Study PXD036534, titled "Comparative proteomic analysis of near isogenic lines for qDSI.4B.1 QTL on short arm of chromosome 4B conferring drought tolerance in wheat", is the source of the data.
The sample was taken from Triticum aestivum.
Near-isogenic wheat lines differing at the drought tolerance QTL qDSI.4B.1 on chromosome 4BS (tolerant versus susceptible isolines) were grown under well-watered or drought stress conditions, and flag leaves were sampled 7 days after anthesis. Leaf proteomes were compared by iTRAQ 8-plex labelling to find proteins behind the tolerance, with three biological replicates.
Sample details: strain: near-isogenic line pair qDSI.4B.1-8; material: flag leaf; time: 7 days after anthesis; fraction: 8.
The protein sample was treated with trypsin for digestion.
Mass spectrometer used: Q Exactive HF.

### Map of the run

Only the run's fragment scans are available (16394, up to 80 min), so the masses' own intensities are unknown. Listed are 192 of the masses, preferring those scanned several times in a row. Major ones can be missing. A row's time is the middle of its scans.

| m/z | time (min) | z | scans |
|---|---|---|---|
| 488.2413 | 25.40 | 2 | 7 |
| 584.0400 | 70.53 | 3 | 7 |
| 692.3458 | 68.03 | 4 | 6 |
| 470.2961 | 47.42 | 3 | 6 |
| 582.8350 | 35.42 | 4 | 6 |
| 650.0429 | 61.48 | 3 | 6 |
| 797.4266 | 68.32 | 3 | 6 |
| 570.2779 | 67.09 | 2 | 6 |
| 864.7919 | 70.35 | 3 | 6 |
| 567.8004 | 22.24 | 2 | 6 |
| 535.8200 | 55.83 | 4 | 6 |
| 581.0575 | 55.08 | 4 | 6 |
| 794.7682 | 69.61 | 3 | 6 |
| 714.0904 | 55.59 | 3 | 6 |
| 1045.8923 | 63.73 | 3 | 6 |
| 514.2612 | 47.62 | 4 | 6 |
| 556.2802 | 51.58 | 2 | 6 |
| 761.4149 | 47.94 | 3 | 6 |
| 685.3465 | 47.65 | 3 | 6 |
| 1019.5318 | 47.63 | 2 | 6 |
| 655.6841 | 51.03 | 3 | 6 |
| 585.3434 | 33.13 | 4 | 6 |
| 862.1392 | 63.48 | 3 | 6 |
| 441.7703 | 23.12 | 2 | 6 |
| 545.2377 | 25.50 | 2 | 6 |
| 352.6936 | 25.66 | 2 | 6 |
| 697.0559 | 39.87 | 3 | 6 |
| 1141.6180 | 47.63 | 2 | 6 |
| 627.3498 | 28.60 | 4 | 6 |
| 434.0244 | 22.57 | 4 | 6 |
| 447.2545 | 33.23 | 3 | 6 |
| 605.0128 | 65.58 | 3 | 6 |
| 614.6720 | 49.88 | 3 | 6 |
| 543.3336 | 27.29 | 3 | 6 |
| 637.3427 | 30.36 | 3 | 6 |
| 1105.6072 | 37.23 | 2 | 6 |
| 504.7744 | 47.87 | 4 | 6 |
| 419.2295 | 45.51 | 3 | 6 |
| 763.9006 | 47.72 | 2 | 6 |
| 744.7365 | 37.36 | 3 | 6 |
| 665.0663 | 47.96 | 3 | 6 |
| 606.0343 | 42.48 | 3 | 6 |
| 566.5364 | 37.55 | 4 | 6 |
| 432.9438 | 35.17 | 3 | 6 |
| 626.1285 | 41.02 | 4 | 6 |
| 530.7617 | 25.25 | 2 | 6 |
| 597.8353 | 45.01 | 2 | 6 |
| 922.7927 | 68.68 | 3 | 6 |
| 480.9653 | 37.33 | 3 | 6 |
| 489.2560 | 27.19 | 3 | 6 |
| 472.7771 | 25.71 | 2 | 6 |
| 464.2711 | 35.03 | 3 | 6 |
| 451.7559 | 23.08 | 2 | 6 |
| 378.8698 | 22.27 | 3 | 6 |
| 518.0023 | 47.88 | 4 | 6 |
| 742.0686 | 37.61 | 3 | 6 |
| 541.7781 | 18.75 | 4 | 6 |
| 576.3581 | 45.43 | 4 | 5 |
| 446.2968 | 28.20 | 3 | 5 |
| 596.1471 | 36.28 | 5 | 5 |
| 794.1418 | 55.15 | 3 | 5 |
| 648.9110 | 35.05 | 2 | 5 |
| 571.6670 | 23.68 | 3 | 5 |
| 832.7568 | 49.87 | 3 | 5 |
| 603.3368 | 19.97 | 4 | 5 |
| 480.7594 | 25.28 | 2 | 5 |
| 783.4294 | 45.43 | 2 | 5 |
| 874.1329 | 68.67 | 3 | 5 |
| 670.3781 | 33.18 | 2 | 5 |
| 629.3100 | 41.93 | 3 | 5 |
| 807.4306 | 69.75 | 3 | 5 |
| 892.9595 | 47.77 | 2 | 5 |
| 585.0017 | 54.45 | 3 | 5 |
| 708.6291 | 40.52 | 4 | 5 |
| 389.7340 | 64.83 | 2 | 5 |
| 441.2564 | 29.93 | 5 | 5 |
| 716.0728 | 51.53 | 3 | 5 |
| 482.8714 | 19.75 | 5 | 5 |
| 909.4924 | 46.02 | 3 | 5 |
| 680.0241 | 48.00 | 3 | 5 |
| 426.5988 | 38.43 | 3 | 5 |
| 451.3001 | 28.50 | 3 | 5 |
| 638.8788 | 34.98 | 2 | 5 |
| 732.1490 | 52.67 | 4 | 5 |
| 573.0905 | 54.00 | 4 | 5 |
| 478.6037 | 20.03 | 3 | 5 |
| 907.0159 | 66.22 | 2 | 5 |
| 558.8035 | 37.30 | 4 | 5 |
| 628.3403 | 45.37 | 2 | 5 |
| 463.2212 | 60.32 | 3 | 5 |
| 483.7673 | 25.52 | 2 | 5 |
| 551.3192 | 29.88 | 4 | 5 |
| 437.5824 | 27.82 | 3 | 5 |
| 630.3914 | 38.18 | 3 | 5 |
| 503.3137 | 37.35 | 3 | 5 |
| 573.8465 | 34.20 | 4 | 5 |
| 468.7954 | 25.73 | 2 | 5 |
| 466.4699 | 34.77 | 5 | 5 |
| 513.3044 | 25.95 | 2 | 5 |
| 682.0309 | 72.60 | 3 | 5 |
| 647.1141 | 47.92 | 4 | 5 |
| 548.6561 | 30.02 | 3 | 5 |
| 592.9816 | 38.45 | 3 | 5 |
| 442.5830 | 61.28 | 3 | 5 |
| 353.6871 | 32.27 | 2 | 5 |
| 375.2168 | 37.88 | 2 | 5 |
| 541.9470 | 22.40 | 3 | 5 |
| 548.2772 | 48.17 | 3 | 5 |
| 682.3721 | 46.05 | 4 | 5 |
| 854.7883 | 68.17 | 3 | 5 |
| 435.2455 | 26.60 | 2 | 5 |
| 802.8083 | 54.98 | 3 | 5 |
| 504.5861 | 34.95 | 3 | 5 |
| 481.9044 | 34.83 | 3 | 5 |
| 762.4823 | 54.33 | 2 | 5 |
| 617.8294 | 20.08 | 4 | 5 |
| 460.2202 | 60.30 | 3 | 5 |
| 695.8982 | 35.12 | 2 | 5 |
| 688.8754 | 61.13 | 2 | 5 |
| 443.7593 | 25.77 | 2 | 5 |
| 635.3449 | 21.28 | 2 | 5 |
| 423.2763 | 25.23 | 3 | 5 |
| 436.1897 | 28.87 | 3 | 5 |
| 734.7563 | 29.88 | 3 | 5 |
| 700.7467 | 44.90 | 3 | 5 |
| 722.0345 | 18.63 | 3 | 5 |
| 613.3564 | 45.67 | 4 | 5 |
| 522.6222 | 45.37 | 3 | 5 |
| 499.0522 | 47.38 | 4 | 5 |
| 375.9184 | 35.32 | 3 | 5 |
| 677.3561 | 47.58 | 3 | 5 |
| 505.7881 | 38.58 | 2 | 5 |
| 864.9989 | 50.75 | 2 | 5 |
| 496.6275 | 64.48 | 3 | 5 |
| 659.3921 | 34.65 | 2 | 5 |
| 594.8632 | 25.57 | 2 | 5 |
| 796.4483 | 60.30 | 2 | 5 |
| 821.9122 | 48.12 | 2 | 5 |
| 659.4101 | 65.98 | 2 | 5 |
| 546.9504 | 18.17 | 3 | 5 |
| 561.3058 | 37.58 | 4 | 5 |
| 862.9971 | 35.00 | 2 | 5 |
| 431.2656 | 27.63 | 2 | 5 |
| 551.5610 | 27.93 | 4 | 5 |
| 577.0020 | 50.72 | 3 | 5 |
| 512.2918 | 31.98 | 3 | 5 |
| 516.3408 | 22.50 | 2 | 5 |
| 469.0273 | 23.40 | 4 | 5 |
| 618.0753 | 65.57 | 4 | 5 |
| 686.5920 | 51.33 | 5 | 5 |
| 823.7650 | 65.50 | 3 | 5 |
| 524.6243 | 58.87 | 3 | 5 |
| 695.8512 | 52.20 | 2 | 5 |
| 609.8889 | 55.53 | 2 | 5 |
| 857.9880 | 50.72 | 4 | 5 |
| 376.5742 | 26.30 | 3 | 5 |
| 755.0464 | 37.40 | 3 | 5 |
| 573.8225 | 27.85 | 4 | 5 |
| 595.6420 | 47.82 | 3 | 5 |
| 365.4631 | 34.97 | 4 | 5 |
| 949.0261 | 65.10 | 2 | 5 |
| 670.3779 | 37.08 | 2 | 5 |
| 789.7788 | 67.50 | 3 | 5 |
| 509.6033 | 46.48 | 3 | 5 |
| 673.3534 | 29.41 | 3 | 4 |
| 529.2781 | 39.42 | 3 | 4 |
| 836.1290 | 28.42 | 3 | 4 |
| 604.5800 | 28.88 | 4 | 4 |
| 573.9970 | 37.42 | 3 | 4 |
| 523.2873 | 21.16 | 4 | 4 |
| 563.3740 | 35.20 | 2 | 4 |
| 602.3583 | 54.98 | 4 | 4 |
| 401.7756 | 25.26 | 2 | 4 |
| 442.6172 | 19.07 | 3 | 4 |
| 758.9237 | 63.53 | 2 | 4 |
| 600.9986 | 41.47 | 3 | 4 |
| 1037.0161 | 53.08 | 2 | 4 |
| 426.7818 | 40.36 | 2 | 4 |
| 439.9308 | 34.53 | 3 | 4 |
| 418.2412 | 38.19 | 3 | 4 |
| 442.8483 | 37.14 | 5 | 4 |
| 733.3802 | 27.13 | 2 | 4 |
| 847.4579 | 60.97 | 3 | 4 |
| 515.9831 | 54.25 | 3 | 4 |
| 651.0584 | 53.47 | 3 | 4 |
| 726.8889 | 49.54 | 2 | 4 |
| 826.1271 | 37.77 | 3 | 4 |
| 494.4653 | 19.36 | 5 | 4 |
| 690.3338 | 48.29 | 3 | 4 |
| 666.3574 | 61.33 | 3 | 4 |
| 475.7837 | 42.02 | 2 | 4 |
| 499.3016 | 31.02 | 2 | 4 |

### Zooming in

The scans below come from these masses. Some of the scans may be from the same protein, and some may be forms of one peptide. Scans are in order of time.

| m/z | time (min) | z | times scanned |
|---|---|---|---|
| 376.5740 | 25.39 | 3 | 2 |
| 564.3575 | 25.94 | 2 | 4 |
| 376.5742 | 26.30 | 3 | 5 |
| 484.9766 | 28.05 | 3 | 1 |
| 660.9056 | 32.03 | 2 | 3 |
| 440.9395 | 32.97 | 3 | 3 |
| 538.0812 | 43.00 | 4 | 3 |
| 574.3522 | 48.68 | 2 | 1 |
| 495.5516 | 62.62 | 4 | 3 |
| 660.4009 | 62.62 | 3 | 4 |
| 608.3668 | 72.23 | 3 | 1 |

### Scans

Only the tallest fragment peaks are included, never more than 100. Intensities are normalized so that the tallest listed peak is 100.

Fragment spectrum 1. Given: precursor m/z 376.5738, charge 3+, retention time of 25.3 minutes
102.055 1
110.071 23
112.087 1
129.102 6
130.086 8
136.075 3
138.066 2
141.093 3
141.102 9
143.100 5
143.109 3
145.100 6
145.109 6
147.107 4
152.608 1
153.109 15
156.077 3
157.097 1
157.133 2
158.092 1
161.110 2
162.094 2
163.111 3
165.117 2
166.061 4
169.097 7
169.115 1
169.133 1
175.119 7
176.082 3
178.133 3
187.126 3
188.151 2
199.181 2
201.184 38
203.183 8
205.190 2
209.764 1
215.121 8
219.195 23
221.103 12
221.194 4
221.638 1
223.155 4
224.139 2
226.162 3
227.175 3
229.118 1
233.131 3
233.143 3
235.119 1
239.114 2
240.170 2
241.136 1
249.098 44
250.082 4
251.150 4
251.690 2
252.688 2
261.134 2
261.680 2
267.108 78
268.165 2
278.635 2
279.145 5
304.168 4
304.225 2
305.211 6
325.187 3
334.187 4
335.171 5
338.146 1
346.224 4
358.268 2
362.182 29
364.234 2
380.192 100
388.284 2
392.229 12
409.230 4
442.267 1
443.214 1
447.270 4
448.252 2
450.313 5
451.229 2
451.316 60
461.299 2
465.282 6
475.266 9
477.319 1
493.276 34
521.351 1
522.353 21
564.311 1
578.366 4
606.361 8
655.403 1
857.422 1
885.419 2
Matched peaks:
102.055 a1
110.071 immonium H
199.181 internal-IL-CO
223.155 internal-HI-CO
226.162 y1 2+
227.175 internal-IL
239.114 a2
249.098 b2-H2O
251.150 internal-HI
261.680 y2 2+
267.108 b2
305.211 cleaved tag
362.182 b3-H2O
364.234 internal-HIL
380.192 b3
451.316 y1
465.282 a4
475.266 b4-H2O
477.319 internal-HILL
493.276 b4
522.353 y2
578.366 a5
606.361 b5
Proposed peptide: EHILLAK[iTRAQ8plex]
Confidence: 0.90
From: Elongation factor Tu (CFC21_092695, A0A9R1LJ63)

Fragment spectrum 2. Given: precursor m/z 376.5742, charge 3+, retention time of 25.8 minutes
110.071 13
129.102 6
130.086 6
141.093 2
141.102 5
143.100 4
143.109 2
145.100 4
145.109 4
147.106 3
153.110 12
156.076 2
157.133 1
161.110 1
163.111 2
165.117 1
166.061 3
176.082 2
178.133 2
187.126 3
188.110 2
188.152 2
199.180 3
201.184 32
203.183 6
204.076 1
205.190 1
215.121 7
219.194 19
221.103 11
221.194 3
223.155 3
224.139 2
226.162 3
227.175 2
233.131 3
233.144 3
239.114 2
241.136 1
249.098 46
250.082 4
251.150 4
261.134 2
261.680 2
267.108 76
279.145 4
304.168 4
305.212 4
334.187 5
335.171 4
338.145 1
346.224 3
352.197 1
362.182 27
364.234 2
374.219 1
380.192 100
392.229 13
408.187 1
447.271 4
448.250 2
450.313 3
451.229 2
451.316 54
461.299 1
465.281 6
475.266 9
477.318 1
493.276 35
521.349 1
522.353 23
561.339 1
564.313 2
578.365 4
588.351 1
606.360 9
The same precursor as scan 1. Recurring here: scan 1's b2, b3, b4, b5, y1, y1 2+, y2 and y2 2+.
Matched peaks:
110.071 immonium H
199.180 internal-IL-CO
223.155 internal-HI-CO
226.162 y1 2+
227.175 internal-IL
239.114 a2
249.098 b2-H2O
251.150 internal-HI
261.680 y2 2+
267.108 b2
305.212 cleaved tag
352.197 a3
362.182 b3-H2O
364.234 internal-HIL
380.192 b3
451.316 y1
465.281 a4
475.266 b4-H2O
477.318 internal-HILL
493.276 b4
522.353 y2
578.365 a5
588.351 b5-H2O
606.360 b5
Proposed peptide: EHILLAK[iTRAQ8plex]
Confidence: 0.95
From: Elongation factor Tu (CFC21_092695, A0A9R1LJ63)

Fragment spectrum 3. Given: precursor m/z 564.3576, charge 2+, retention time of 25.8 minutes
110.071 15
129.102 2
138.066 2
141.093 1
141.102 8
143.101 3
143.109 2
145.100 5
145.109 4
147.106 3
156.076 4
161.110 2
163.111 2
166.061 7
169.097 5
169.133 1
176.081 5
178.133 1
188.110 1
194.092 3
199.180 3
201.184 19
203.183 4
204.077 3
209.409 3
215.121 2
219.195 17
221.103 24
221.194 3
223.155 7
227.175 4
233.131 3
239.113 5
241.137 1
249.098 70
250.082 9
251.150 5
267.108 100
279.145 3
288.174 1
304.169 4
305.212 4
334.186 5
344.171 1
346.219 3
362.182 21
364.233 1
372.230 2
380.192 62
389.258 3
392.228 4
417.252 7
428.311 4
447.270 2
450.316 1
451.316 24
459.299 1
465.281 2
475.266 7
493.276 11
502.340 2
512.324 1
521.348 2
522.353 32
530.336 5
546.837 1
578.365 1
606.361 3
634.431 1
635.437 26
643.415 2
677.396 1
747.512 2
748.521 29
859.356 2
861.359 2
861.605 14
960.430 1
Same neutral mass as scan 2, in a different charge state and at about the same time. Shared peaks include that scan's b2, b3, b4, b5, y1 and y2.
Matched peaks:
110.071 immonium H
199.180 internal-IL-CO
223.155 internal-HI-CO
227.175 internal-IL
239.113 a2
249.098 b2-H2O
251.150 internal-HI
267.108 b2
305.212 cleaved tag
362.182 b3-H2O
364.233 internal-HIL
380.192 b3
451.316 y1
465.281 a4
475.266 b4-H2O
493.276 b4
522.353 y2
578.365 a5
606.361 b5
635.437 y3
677.396 b6
748.521 y4
861.605 y5
Proposed peptide: EHILLAK[iTRAQ8plex]
Confidence: 0.95
From: Elongation factor Tu (CFC21_092695, A0A9R1LJ63)

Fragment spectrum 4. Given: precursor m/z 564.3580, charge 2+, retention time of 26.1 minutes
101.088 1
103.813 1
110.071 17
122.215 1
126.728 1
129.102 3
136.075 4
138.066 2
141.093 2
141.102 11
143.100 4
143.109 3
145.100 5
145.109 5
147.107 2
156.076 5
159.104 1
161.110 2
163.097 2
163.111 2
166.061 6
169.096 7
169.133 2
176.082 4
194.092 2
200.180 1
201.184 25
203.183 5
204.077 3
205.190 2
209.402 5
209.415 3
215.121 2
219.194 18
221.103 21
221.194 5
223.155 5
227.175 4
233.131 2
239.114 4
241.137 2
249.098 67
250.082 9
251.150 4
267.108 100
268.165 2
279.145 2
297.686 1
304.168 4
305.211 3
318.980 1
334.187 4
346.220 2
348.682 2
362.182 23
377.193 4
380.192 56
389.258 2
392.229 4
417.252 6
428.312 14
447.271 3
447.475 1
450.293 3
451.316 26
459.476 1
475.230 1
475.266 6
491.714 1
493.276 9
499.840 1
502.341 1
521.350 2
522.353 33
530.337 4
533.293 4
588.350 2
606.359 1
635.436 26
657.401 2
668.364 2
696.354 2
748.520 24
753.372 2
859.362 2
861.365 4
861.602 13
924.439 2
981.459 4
The same neutral mass as scan 2, at another charge and at about the same time. The peaks in common include that scan's b2, b3, b4, b5, y1 and y2.
Matched peaks:
110.071 immonium H
223.155 internal-HI-CO
227.175 internal-IL
239.114 a2
249.098 b2-H2O
251.150 internal-HI
267.108 b2
305.211 cleaved tag
362.182 b3-H2O
380.192 b3
451.316 y1
475.266 b4-H2O
493.276 b4
499.840 y6 2+
522.353 y2
588.350 b5-H2O
606.359 b5
635.436 y3
748.520 y4
861.602 y5
Proposed peptide: EHILLAK[iTRAQ8plex]
Confidence: 0.99
From: Elongation factor Tu (CFC21_092695, A0A9R1LJ63)

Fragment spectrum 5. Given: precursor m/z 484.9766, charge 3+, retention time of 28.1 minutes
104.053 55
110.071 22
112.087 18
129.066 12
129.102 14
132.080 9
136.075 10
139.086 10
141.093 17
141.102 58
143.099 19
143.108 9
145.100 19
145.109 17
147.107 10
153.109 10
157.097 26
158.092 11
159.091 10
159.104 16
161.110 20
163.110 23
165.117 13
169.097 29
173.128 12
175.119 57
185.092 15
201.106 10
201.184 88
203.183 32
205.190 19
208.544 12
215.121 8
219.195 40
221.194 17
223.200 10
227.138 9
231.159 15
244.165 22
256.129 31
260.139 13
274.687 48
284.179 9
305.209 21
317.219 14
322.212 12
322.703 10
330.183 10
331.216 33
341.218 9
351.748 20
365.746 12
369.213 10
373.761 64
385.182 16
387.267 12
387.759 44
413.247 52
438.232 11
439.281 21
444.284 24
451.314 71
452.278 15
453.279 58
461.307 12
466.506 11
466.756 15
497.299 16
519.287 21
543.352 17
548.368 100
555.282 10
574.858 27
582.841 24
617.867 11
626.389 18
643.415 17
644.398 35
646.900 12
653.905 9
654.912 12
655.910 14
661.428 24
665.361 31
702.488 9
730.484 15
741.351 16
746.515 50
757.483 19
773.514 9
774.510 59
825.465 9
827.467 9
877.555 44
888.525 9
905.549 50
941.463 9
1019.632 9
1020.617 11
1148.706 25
Matched peaks:
104.053 immonium M
112.087 immonium R-NH3
231.159 b1 2+
274.687 y2 2+
305.209 cleaved tag
322.212 b3-H2O 2+
322.703 b3-NH3 2+
331.216 b3 2+
387.759 b4 2+
451.314 y1
453.279 b5 2+
461.307 b1
543.352 b2-NH3
548.368 y2
643.415 b3-H2O
644.398 b3-NH3
661.428 b3
746.515 a4
757.483 b4-NH3
774.510 b4
877.555 a5
888.525 b5-NH3
905.549 b5
Proposed peptide: [iTRAQ8plex]-RVTIMPK[iTRAQ8plex]
Confidence: 0.95
From: Histone H3.2 (P68428)

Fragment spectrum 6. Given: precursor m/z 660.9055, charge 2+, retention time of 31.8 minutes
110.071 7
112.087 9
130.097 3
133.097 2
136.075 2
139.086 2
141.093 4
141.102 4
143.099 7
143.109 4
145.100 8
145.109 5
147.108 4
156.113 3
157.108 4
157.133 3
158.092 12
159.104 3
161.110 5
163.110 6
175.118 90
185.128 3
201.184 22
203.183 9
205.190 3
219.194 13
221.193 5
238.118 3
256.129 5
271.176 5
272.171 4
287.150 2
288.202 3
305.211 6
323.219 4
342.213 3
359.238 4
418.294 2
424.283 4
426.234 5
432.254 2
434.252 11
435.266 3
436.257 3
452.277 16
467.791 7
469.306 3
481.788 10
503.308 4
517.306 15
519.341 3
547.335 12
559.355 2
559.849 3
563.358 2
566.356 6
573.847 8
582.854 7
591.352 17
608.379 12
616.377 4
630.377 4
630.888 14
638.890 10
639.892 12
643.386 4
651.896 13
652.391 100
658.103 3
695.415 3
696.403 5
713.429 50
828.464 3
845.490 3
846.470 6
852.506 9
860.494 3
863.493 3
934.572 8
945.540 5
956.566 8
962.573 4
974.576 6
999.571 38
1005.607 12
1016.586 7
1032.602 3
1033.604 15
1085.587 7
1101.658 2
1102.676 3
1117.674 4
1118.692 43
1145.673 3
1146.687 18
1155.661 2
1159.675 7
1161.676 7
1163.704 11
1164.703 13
Matched peaks:
112.087 immonium R-NH3
157.108 y1-H2O
157.133 internal-AL-CO
158.092 y1-NH3
175.118 y1
185.128 internal-AL
238.118 internal-PGT-H2O
256.129 internal-PGT
271.176 y2-NH3
288.202 y2
305.211 cleaved tag
342.213 y3-NH3
359.238 y3
424.283 a1
426.234 internal-PGTVA
432.254 b5 2+
435.266 y8 2+
452.277 b1
481.788 b6 2+
517.306 b7 2+
559.355 y5
573.847 b8 2+
591.352 b2-NH3
608.379 b2
616.377 y6
651.896 prec-H2O 2+
652.391 prec-NH3 2+
695.415 y7-H2O
696.403 y7-NH3
713.429 y7
845.490 b5-H2O
846.470 b5-NH3
852.506 y8-NH3
863.493 b5
934.572 a6
945.540 b6-NH3
962.573 b6
1005.607 a7
1016.586 b7-NH3
1033.604 b7
1118.692 a8
1146.687 b8
Proposed peptide: [iTRAQ8plex]-FRPGTVALR
Confidence: 0.99
From: Histone H3.2 (P68428)

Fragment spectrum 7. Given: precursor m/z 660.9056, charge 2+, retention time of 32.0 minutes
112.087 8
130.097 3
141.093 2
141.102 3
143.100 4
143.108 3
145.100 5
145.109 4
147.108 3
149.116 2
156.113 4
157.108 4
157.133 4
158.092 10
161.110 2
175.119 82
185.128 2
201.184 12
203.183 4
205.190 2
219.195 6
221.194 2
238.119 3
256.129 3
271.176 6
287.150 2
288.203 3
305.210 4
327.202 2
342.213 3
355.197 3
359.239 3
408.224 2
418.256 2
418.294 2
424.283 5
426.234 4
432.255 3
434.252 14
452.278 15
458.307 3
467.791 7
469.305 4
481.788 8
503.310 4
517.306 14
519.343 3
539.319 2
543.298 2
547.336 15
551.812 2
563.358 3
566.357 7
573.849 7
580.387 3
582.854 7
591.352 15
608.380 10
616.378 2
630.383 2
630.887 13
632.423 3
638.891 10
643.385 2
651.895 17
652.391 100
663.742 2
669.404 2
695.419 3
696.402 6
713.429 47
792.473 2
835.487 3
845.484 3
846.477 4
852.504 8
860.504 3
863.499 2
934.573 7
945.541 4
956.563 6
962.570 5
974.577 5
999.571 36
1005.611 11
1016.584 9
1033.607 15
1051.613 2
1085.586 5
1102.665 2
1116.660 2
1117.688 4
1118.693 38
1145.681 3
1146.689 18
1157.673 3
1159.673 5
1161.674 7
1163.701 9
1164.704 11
Same precursor as scan 6 and at about the same time. Shared peaks include that scan's b7 2+, b8, b8 2+, y1, y2, y3, y6 and y7.
Matched peaks:
112.087 immonium R-NH3
157.108 y1-H2O
157.133 internal-AL-CO
158.092 y1-NH3
175.119 y1
185.128 internal-AL
238.119 internal-PGT-H2O
256.129 internal-PGT
271.176 y2-NH3
288.203 y2
305.210 cleaved tag
342.213 y3-NH3
355.197 internal-PGTV
359.239 y3
424.283 a1
426.234 internal-PGTVA
432.255 b5 2+
452.278 b1
458.307 y4
481.788 b6 2+
517.306 b7 2+
539.319 internal-PGTVAL
573.849 b8 2+
580.387 a2
591.352 b2-NH3
608.380 b2
616.378 y6
651.895 prec-H2O 2+
652.391 prec-NH3 2+
695.419 y7-H2O
696.402 y7-NH3
713.429 y7
845.484 b5-H2O
846.477 b5-NH3
852.504 y8-NH3
863.499 b5
934.573 a6
945.541 b6-NH3
962.570 b6
1005.611 a7
1016.584 b7-NH3
1033.607 b7
1118.693 a8
1146.689 b8
Proposed peptide: [iTRAQ8plex]-FRPGTVALR
Confidence: 0.99
From: Histone H3.2 (P68428)

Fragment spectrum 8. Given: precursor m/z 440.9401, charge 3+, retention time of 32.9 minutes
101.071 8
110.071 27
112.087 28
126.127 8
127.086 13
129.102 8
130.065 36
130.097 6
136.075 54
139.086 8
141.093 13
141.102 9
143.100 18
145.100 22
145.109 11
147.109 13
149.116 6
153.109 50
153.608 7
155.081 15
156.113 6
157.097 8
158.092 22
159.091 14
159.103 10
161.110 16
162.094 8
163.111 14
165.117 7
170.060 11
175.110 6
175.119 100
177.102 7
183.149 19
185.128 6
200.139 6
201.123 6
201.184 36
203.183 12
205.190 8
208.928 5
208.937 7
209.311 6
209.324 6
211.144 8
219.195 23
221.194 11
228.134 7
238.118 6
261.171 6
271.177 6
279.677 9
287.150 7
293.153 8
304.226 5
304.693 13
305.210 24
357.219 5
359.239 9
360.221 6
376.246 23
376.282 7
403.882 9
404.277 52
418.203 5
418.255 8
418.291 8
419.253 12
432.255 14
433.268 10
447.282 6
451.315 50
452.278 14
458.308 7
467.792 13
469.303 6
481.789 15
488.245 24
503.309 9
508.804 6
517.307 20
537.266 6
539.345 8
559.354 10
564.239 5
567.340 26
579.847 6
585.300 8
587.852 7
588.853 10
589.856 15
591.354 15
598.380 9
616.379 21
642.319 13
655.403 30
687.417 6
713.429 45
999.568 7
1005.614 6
The same neutral mass as scan 7, in a different charge state. The peaks in common include scan 7's b5 2+, b6 2+, b7 2+, y1, y3, y4, y6 and y7.
Matched peaks:
112.087 immonium R-NH3
158.092 y1-NH3
175.119 y1
271.177 y2-NH3
304.693 b2 2+
305.210 cleaved tag
357.219 y7 2+
359.239 y3
432.255 b5 2+
452.278 b1
458.308 y4
481.789 b6 2+
517.307 b7 2+
559.354 y5
591.354 b2-NH3
616.379 y6
687.417 b3-H2O
713.429 y7
Proposed peptide: [iTRAQ8plex]-FRPGTVALR
Confidence: 0.99
From: Histone H3.2 (P68428)

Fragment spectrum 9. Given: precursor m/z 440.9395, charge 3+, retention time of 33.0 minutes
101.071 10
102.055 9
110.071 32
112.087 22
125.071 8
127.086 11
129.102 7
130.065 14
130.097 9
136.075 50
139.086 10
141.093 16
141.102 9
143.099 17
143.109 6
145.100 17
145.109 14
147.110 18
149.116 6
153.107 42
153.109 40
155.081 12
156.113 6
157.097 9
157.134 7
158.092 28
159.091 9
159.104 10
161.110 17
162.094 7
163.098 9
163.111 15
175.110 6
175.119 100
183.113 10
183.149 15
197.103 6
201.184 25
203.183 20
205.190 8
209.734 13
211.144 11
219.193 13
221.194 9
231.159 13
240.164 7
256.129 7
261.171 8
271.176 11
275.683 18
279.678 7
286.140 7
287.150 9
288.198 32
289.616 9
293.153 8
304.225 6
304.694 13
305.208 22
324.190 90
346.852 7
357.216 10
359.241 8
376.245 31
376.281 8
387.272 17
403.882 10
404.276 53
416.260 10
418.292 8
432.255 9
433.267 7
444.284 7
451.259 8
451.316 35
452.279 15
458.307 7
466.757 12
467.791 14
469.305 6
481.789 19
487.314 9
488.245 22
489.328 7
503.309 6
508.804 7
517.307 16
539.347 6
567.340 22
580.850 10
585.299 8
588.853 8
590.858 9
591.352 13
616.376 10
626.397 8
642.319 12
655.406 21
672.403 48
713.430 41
The same neutral mass as scan 7, in a different charge state. Shared peaks include scan 7's b5 2+, b6 2+, b7 2+, y1, y3, y4, y6 and y7.
Matched peaks:
112.087 immonium R-NH3
158.092 y1-NH3
175.119 y1
256.129 internal-PGT
271.176 y2-NH3
304.694 b2 2+
357.216 y7 2+
359.241 y3
432.255 b5 2+
452.279 b1
458.307 y4
481.789 b6 2+
517.307 b7 2+
591.352 b2-NH3
616.376 y6
713.430 y7
Proposed peptide: [iTRAQ8plex]-FRPGTVALR
Confidence: 0.99
From: Histone H3.2 (P68428)

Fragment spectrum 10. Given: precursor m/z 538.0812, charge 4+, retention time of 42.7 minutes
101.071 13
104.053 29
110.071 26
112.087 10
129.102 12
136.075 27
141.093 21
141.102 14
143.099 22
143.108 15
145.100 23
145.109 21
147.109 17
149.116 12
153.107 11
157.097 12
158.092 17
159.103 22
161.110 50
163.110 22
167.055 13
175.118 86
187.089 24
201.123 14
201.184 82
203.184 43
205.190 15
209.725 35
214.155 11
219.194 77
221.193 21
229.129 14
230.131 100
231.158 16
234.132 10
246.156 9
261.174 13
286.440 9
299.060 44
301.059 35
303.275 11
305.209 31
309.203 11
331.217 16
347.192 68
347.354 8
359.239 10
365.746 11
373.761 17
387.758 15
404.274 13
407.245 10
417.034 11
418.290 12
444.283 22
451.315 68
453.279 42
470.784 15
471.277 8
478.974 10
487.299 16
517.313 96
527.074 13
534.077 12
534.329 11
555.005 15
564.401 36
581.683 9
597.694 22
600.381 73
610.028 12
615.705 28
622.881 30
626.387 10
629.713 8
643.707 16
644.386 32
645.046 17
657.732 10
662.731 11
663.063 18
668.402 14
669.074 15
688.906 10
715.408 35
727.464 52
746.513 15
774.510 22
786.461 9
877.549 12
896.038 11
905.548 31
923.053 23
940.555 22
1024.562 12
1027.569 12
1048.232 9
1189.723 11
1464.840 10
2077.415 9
Compared with scan 5, this peptide measures about 696.39 Da heavier. Shared peaks include scan 5's b1 2+, b3 2+, b4, b4 2+, b5 and b5 2+. Shifted by that mass, divided by the ion's charge: that scan's y2 2+ to 622.881 (y8 2+ here).
Matched peaks:
101.071 immonium Q
104.053 immonium M
112.087 immonium R-NH3
158.092 y1-NH3
175.118 y1
229.129 y2-NH3
231.158 b1 2+
246.156 y2
305.209 cleaved tag
331.217 b3 2+
359.239 y3
387.758 b4 2+
453.279 b5 2+
478.974 b7 3+
487.299 y4
517.313 b8 3+
555.005 b9 3+
597.694 b10 3+
600.381 y5
622.881 y8 2+
715.408 y6
746.513 a4
774.510 b4
786.461 y11-H2O 2+
896.038 b10 2+
905.548 b5
Proposed peptide: [iTRAQ8plex]-RVTIMPK[iTRAQ8plex]DIQLAR
Confidence: 0.99
From: Histone H3.2 (P68428)

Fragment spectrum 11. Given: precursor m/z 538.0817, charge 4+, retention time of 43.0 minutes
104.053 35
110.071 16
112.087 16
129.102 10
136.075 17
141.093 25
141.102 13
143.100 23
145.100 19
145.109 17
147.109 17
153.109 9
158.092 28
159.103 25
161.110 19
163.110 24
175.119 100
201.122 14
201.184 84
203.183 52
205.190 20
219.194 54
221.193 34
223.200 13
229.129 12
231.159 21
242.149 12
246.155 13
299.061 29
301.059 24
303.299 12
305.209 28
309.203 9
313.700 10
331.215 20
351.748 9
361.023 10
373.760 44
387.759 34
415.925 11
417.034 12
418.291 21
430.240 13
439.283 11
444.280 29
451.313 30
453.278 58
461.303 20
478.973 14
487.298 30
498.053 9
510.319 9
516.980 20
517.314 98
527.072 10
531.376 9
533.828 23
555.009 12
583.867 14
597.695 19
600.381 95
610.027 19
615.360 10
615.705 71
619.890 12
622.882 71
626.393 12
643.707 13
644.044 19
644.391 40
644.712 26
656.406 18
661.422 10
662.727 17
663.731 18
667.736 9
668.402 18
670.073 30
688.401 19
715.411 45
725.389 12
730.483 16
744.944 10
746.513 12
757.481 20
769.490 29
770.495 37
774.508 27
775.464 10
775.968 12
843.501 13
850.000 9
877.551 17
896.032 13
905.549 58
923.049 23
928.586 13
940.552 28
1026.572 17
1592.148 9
Same precursor as scan 10 and at about the same time. Recurring here: that scan's b10 2+, b10 3+, y1, y2, y4, y5, y6 and y8 2+.
Matched peaks:
104.053 immonium M
112.087 immonium R-NH3
158.092 y1-NH3
175.119 y1
201.122 internal-VT
229.129 y2-NH3
231.159 b1 2+
242.149 internal-IQ
246.155 y2
305.209 cleaved tag
331.215 b3 2+
387.759 b4 2+
453.278 b5 2+
478.973 b7 3+
487.298 y4
517.314 b8 3+
533.828 prec-NH3 4+
555.009 b9 3+
597.695 b10 3+
600.381 y5
622.882 y8 2+
661.422 b3
688.401 y9 2+
715.411 y6
744.944 y10 2+
746.513 a4
757.481 b4-NH3
774.508 b4
775.464 b8 2+
775.968 b8 2+ M+1
877.551 a5
896.032 b10 2+
905.549 b5
Proposed peptide: [iTRAQ8plex]-RVTIMPK[iTRAQ8plex]DIQLAR
Confidence: 0.99
From: Histone H3.2 (P68428)

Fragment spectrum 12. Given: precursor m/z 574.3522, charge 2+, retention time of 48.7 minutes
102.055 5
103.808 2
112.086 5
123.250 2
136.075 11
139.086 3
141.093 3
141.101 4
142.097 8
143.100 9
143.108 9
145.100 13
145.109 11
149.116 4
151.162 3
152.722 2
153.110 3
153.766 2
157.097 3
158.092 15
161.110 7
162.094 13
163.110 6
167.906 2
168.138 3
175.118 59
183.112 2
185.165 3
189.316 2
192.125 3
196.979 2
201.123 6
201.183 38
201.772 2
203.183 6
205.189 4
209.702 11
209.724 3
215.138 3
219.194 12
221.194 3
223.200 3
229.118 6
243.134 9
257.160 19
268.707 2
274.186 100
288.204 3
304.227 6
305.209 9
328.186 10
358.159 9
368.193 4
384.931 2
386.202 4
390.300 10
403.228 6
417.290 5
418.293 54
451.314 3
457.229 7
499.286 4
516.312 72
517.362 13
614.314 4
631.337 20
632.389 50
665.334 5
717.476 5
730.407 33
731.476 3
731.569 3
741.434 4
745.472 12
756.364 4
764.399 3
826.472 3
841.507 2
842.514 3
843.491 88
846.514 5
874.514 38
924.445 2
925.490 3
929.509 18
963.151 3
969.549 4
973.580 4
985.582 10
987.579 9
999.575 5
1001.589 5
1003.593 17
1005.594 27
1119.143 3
Matched peaks:
102.055 immonium E
112.086 immonium R-NH3
158.092 y1-NH3
175.118 y1
201.123 internal-DL-CO
215.138 internal-LE-CO
229.118 internal-DL
243.134 internal-LE
257.160 y2-NH3
274.186 y2
305.209 cleaved tag
328.186 internal-VDL
358.159 internal-DLE
386.202 y3-NH3
390.300 a1
403.228 y3
418.293 b1
457.229 internal-VDLE
499.286 y4-NH3
516.312 y4
517.362 b2
614.314 y5-NH3
631.337 y5
632.389 b3
717.476 a4
730.407 y6
745.472 b4
846.514 a5
874.514 b5
973.580 b6
Proposed peptide: [iTRAQ8plex]-LVDLEVR
Confidence: 0.99
From: Elongation factor Tu (CFC21_092695, A0A9R1LJ63)

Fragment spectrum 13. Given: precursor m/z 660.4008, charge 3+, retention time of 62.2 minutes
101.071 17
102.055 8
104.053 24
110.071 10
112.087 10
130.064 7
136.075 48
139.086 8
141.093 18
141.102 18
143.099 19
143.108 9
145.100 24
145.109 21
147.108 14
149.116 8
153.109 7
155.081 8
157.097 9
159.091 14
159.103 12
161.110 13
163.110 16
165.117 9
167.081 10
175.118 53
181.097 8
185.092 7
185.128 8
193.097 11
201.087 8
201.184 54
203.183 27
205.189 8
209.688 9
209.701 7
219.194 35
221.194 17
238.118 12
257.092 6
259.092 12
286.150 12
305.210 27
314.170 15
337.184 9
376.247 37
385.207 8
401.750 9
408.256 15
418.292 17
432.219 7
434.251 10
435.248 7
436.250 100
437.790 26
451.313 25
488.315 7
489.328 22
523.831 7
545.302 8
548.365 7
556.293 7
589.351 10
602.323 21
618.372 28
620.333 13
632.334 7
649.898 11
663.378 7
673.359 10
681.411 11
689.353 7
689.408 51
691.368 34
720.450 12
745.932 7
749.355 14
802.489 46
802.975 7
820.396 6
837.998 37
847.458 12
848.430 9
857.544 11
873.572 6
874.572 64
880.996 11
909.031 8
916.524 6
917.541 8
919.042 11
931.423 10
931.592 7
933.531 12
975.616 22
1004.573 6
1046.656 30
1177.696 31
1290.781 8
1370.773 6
Matched peaks:
102.055 immonium E
104.053 immonium M
112.087 immonium R-NH3
175.118 y1
305.210 cleaved tag
314.170 internal-LEA
376.247 b1
437.790 y5 2+
488.315 y6 2+
489.328 b2
523.831 y7 2+
589.351 y8 2+
618.372 b3
681.411 y10 2+
689.408 b4
745.932 y11 2+
802.489 b5
857.544 y5-NH3
874.572 y5
933.531 b6
975.616 y6
1004.573 b7
1046.656 y7
1177.696 y8
1290.781 y9
Proposed peptide: [iTRAQ8plex]-ALEALMATPGLK[iTRAQ8plex]R
Confidence: 0.99
From: Elongation factor Tu (CFC21_092695, A0A9R1LJ63)

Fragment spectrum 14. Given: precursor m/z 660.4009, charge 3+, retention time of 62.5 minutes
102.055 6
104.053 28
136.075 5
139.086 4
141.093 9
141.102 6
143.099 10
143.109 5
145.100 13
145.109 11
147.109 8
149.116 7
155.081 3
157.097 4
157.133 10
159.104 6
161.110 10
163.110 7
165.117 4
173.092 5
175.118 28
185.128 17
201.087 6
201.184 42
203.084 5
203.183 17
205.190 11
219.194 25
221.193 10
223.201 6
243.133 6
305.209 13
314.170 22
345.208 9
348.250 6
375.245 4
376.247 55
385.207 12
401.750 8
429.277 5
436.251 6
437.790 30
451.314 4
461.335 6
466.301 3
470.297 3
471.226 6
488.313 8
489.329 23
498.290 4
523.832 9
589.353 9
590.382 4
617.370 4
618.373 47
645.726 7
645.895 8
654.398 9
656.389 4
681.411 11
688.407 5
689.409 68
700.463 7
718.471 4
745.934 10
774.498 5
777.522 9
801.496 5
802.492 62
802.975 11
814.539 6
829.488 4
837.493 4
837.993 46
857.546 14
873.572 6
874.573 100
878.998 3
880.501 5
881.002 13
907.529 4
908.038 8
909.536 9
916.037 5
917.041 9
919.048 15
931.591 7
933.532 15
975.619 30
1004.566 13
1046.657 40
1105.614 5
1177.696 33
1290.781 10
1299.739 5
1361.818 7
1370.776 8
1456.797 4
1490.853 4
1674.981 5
Same precursor as scan 13 and at about the same time. Shared peaks include scan 13's y6 2+, y7, y7 2+, y8, y8 2+, y9, y10 2+ and y11 2+.
Matched peaks:
102.055 immonium E
104.053 immonium M
155.081 internal-PG
157.133 internal-AL-CO
173.092 internal-AT
175.118 y1
185.128 internal-AL
201.087 internal-EA
203.084 internal-MA
243.133 internal-LE
305.209 cleaved tag
314.170 internal-LEA
348.250 a1
376.247 b1
429.277 y5-NH3 2+
437.790 y5 2+
461.335 a2
488.313 y6 2+
489.329 b2
523.832 y7 2+
589.353 y8 2+
590.382 a3
618.373 b3
645.895 y9 2+
654.398 prec-H2O 3+
681.411 y10 2+
689.409 b4
700.463 internal-PGLK[iTRAQ8plex]
745.934 y11 2+
774.498 a5
777.522 y4
802.492 b5
857.546 y5-NH3
874.573 y5
933.532 b6
975.619 y6
1004.566 b7
1046.657 y7
1105.614 b8
1177.696 y8
1290.781 y9
1361.818 y10
1490.853 y11
Proposed peptide: [iTRAQ8plex]-ALEALMATPGLK[iTRAQ8plex]R
Confidence: 0.99
From: Elongation factor Tu (CFC21_092695, A0A9R1LJ63)

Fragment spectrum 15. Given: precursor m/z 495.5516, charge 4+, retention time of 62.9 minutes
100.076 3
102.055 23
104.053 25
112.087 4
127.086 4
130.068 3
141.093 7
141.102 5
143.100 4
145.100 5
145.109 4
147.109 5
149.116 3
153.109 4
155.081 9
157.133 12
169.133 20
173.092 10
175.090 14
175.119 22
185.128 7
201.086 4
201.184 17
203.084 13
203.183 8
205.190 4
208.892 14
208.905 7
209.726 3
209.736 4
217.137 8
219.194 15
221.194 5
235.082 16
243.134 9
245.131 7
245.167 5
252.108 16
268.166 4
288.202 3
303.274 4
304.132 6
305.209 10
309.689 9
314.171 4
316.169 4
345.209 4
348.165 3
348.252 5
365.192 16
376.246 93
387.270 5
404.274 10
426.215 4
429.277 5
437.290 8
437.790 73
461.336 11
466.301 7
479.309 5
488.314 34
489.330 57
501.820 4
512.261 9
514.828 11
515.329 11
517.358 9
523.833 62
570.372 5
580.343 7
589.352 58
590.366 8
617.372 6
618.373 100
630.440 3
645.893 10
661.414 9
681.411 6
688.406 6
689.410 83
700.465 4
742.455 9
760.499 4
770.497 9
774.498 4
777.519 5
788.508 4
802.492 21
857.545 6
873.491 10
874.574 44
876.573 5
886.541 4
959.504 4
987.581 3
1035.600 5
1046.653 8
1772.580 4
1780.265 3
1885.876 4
Same neutral mass as scan 13, at another charge. Shared peaks include scan 13's y1, y5, y5 2+, y6 2+, y7, y7 2+, y8 2+ and y10 2+.
Matched peaks:
102.055 immonium E
104.053 immonium M
112.087 immonium R-NH3
127.086 internal-PG-CO
155.081 internal-PG
157.133 internal-AL-CO
173.092 internal-AT
175.090 internal-MA-CO
175.119 y1
185.128 internal-AL
201.086 internal-EA
203.084 internal-MA
217.137 internal-LM-CO
243.134 internal-LE
245.131 internal-LM
268.166 internal-PGL
304.132 internal-MAT
305.209 cleaved tag
314.171 internal-LEA
316.169 internal-ALM
348.252 a1
376.246 b1
429.277 y5-NH3 2+
437.790 y5 2+
461.336 a2
479.309 y6-H2O 2+
488.314 y6 2+
489.330 b2
514.828 y7-H2O 2+
515.329 y7-H2O 2+ M+1
523.833 y7 2+
580.343 y8-H2O 2+
589.352 y8 2+
618.373 b3
645.893 y9 2+
661.414 a4
681.411 y10 2+
689.410 b4
700.465 internal-PGLK[iTRAQ8plex]
760.499 y4-NH3
774.498 a5
777.519 y4
802.492 b5
857.545 y5-NH3
874.574 y5
1046.653 y7
Proposed peptide: [iTRAQ8plex]-ALEALMATPGLK[iTRAQ8plex]R
Confidence: 0.99
From: Elongation factor Tu (CFC21_092695, A0A9R1LJ63)

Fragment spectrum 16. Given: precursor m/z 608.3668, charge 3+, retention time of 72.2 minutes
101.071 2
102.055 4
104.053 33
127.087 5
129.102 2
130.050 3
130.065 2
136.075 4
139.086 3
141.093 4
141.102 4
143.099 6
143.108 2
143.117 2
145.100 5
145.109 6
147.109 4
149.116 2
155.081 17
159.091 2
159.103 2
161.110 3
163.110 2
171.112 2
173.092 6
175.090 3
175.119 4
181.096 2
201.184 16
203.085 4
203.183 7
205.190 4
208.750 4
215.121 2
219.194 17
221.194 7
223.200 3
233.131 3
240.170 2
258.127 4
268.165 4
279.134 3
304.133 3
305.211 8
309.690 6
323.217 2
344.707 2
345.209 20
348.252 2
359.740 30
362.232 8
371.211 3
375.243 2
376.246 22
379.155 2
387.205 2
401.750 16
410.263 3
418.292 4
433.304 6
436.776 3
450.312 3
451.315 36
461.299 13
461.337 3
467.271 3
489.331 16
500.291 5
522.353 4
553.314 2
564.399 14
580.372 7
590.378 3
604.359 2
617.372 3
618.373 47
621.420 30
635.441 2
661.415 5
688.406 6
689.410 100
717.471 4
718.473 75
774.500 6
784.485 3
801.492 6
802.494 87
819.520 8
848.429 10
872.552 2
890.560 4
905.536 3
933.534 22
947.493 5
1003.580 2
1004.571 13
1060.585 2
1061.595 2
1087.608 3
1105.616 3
Relative to scan 15, the neutral mass is about 156.10 Da lighter. The peaks in common include that scan's b1, b2, b3, b4 and b5. Shifted by that mass, divided by the ion's charge: scan 15's y4 to 621.420 (y3 here), y5 to 718.473 (y4 here), y5 2+ to 359.740 (y4 2+ here), y6 2+ to 410.263 (y5 2+ here), y7 to 890.560 (y6 here).
Matched peaks:
102.055 immonium E
104.053 immonium M
127.087 internal-PG-CO
143.117 internal-GL-CO
155.081 internal-PG
171.112 internal-GL
173.092 internal-AT
175.090 internal-MA-CO
203.085 internal-MA
268.165 internal-PGL
304.133 internal-MAT
305.211 cleaved tag
348.252 a1
359.740 y4 2+
376.246 b1
387.205 internal-ALMA
401.750 y5-NH3 2+
410.263 y5 2+
433.304 y1-H2O
436.776 y6-H2O 2+
451.315 y1
461.337 a2
489.331 b2
564.399 y2
590.378 a3
618.373 b3
621.420 y3
661.415 a4
689.410 b4
718.473 y4
774.500 a5
784.485 b5-H2O
802.494 b5
819.520 y5
872.552 y6-H2O
890.560 y6
905.536 a6
933.534 b6
1003.580 y7-H2O
1004.571 b7
1087.608 b8-H2O
1105.616 b8
Proposed peptide: [iTRAQ8plex]-ALEALMATPGLK[iTRAQ8plex]
Confidence: 0.99
From: Elongation factor Tu (CFC21_092695, A0A9R1LJ63)

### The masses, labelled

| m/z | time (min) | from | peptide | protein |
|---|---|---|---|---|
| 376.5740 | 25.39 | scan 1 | EHILLAK[iTRAQ8plex] | Elongation factor Tu (A0A9R1LJ63) |
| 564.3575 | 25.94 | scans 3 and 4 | EHILLAK[iTRAQ8plex] | Elongation factor Tu (A0A9R1LJ63) |
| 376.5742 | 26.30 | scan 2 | EHILLAK[iTRAQ8plex] | Elongation factor Tu (A0A9R1LJ63) |
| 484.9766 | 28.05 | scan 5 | [iTRAQ8plex]-RVTIMPK[iTRAQ8plex] | Histone H3.2 (P68428) |
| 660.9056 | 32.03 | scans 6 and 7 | [iTRAQ8plex]-FRPGTVALR | Histone H3.2 (P68428) |
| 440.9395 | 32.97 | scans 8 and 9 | [iTRAQ8plex]-FRPGTVALR | Histone H3.2 (P68428) |
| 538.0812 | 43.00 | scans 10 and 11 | [iTRAQ8plex]-RVTIMPK[iTRAQ8plex]DIQLAR | Histone H3.2 (P68428) |
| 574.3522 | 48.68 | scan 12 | [iTRAQ8plex]-LVDLEVR | Elongation factor Tu (A0A9R1LJ63) |
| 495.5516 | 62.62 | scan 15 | [iTRAQ8plex]-ALEALMATPGLK[iTRAQ8plex]R | Elongation factor Tu (A0A9R1LJ63) |
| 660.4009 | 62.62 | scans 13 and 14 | [iTRAQ8plex]-ALEALMATPGLK[iTRAQ8plex]R | Elongation factor Tu (A0A9R1LJ63) |
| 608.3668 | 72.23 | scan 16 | [iTRAQ8plex]-ALEALMATPGLK[iTRAQ8plex] | Elongation factor Tu (A0A9R1LJ63) |

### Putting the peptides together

- Scans 1, 2, 3, 4, 12, 13, 14, 15 and 16: 4 peptides of Elongation factor Tu (CFC21_092695, A0A9R1LJ63). These scans cover residues 179-185, 210-216 and 239-251 of its 470 residues.
- Scans 5, 6, 7, 8, 9, 10 and 11: 3 peptides of Histone H3.2 (P68428). These scans cover residues 42-50 and 117-129 of its 136 residues.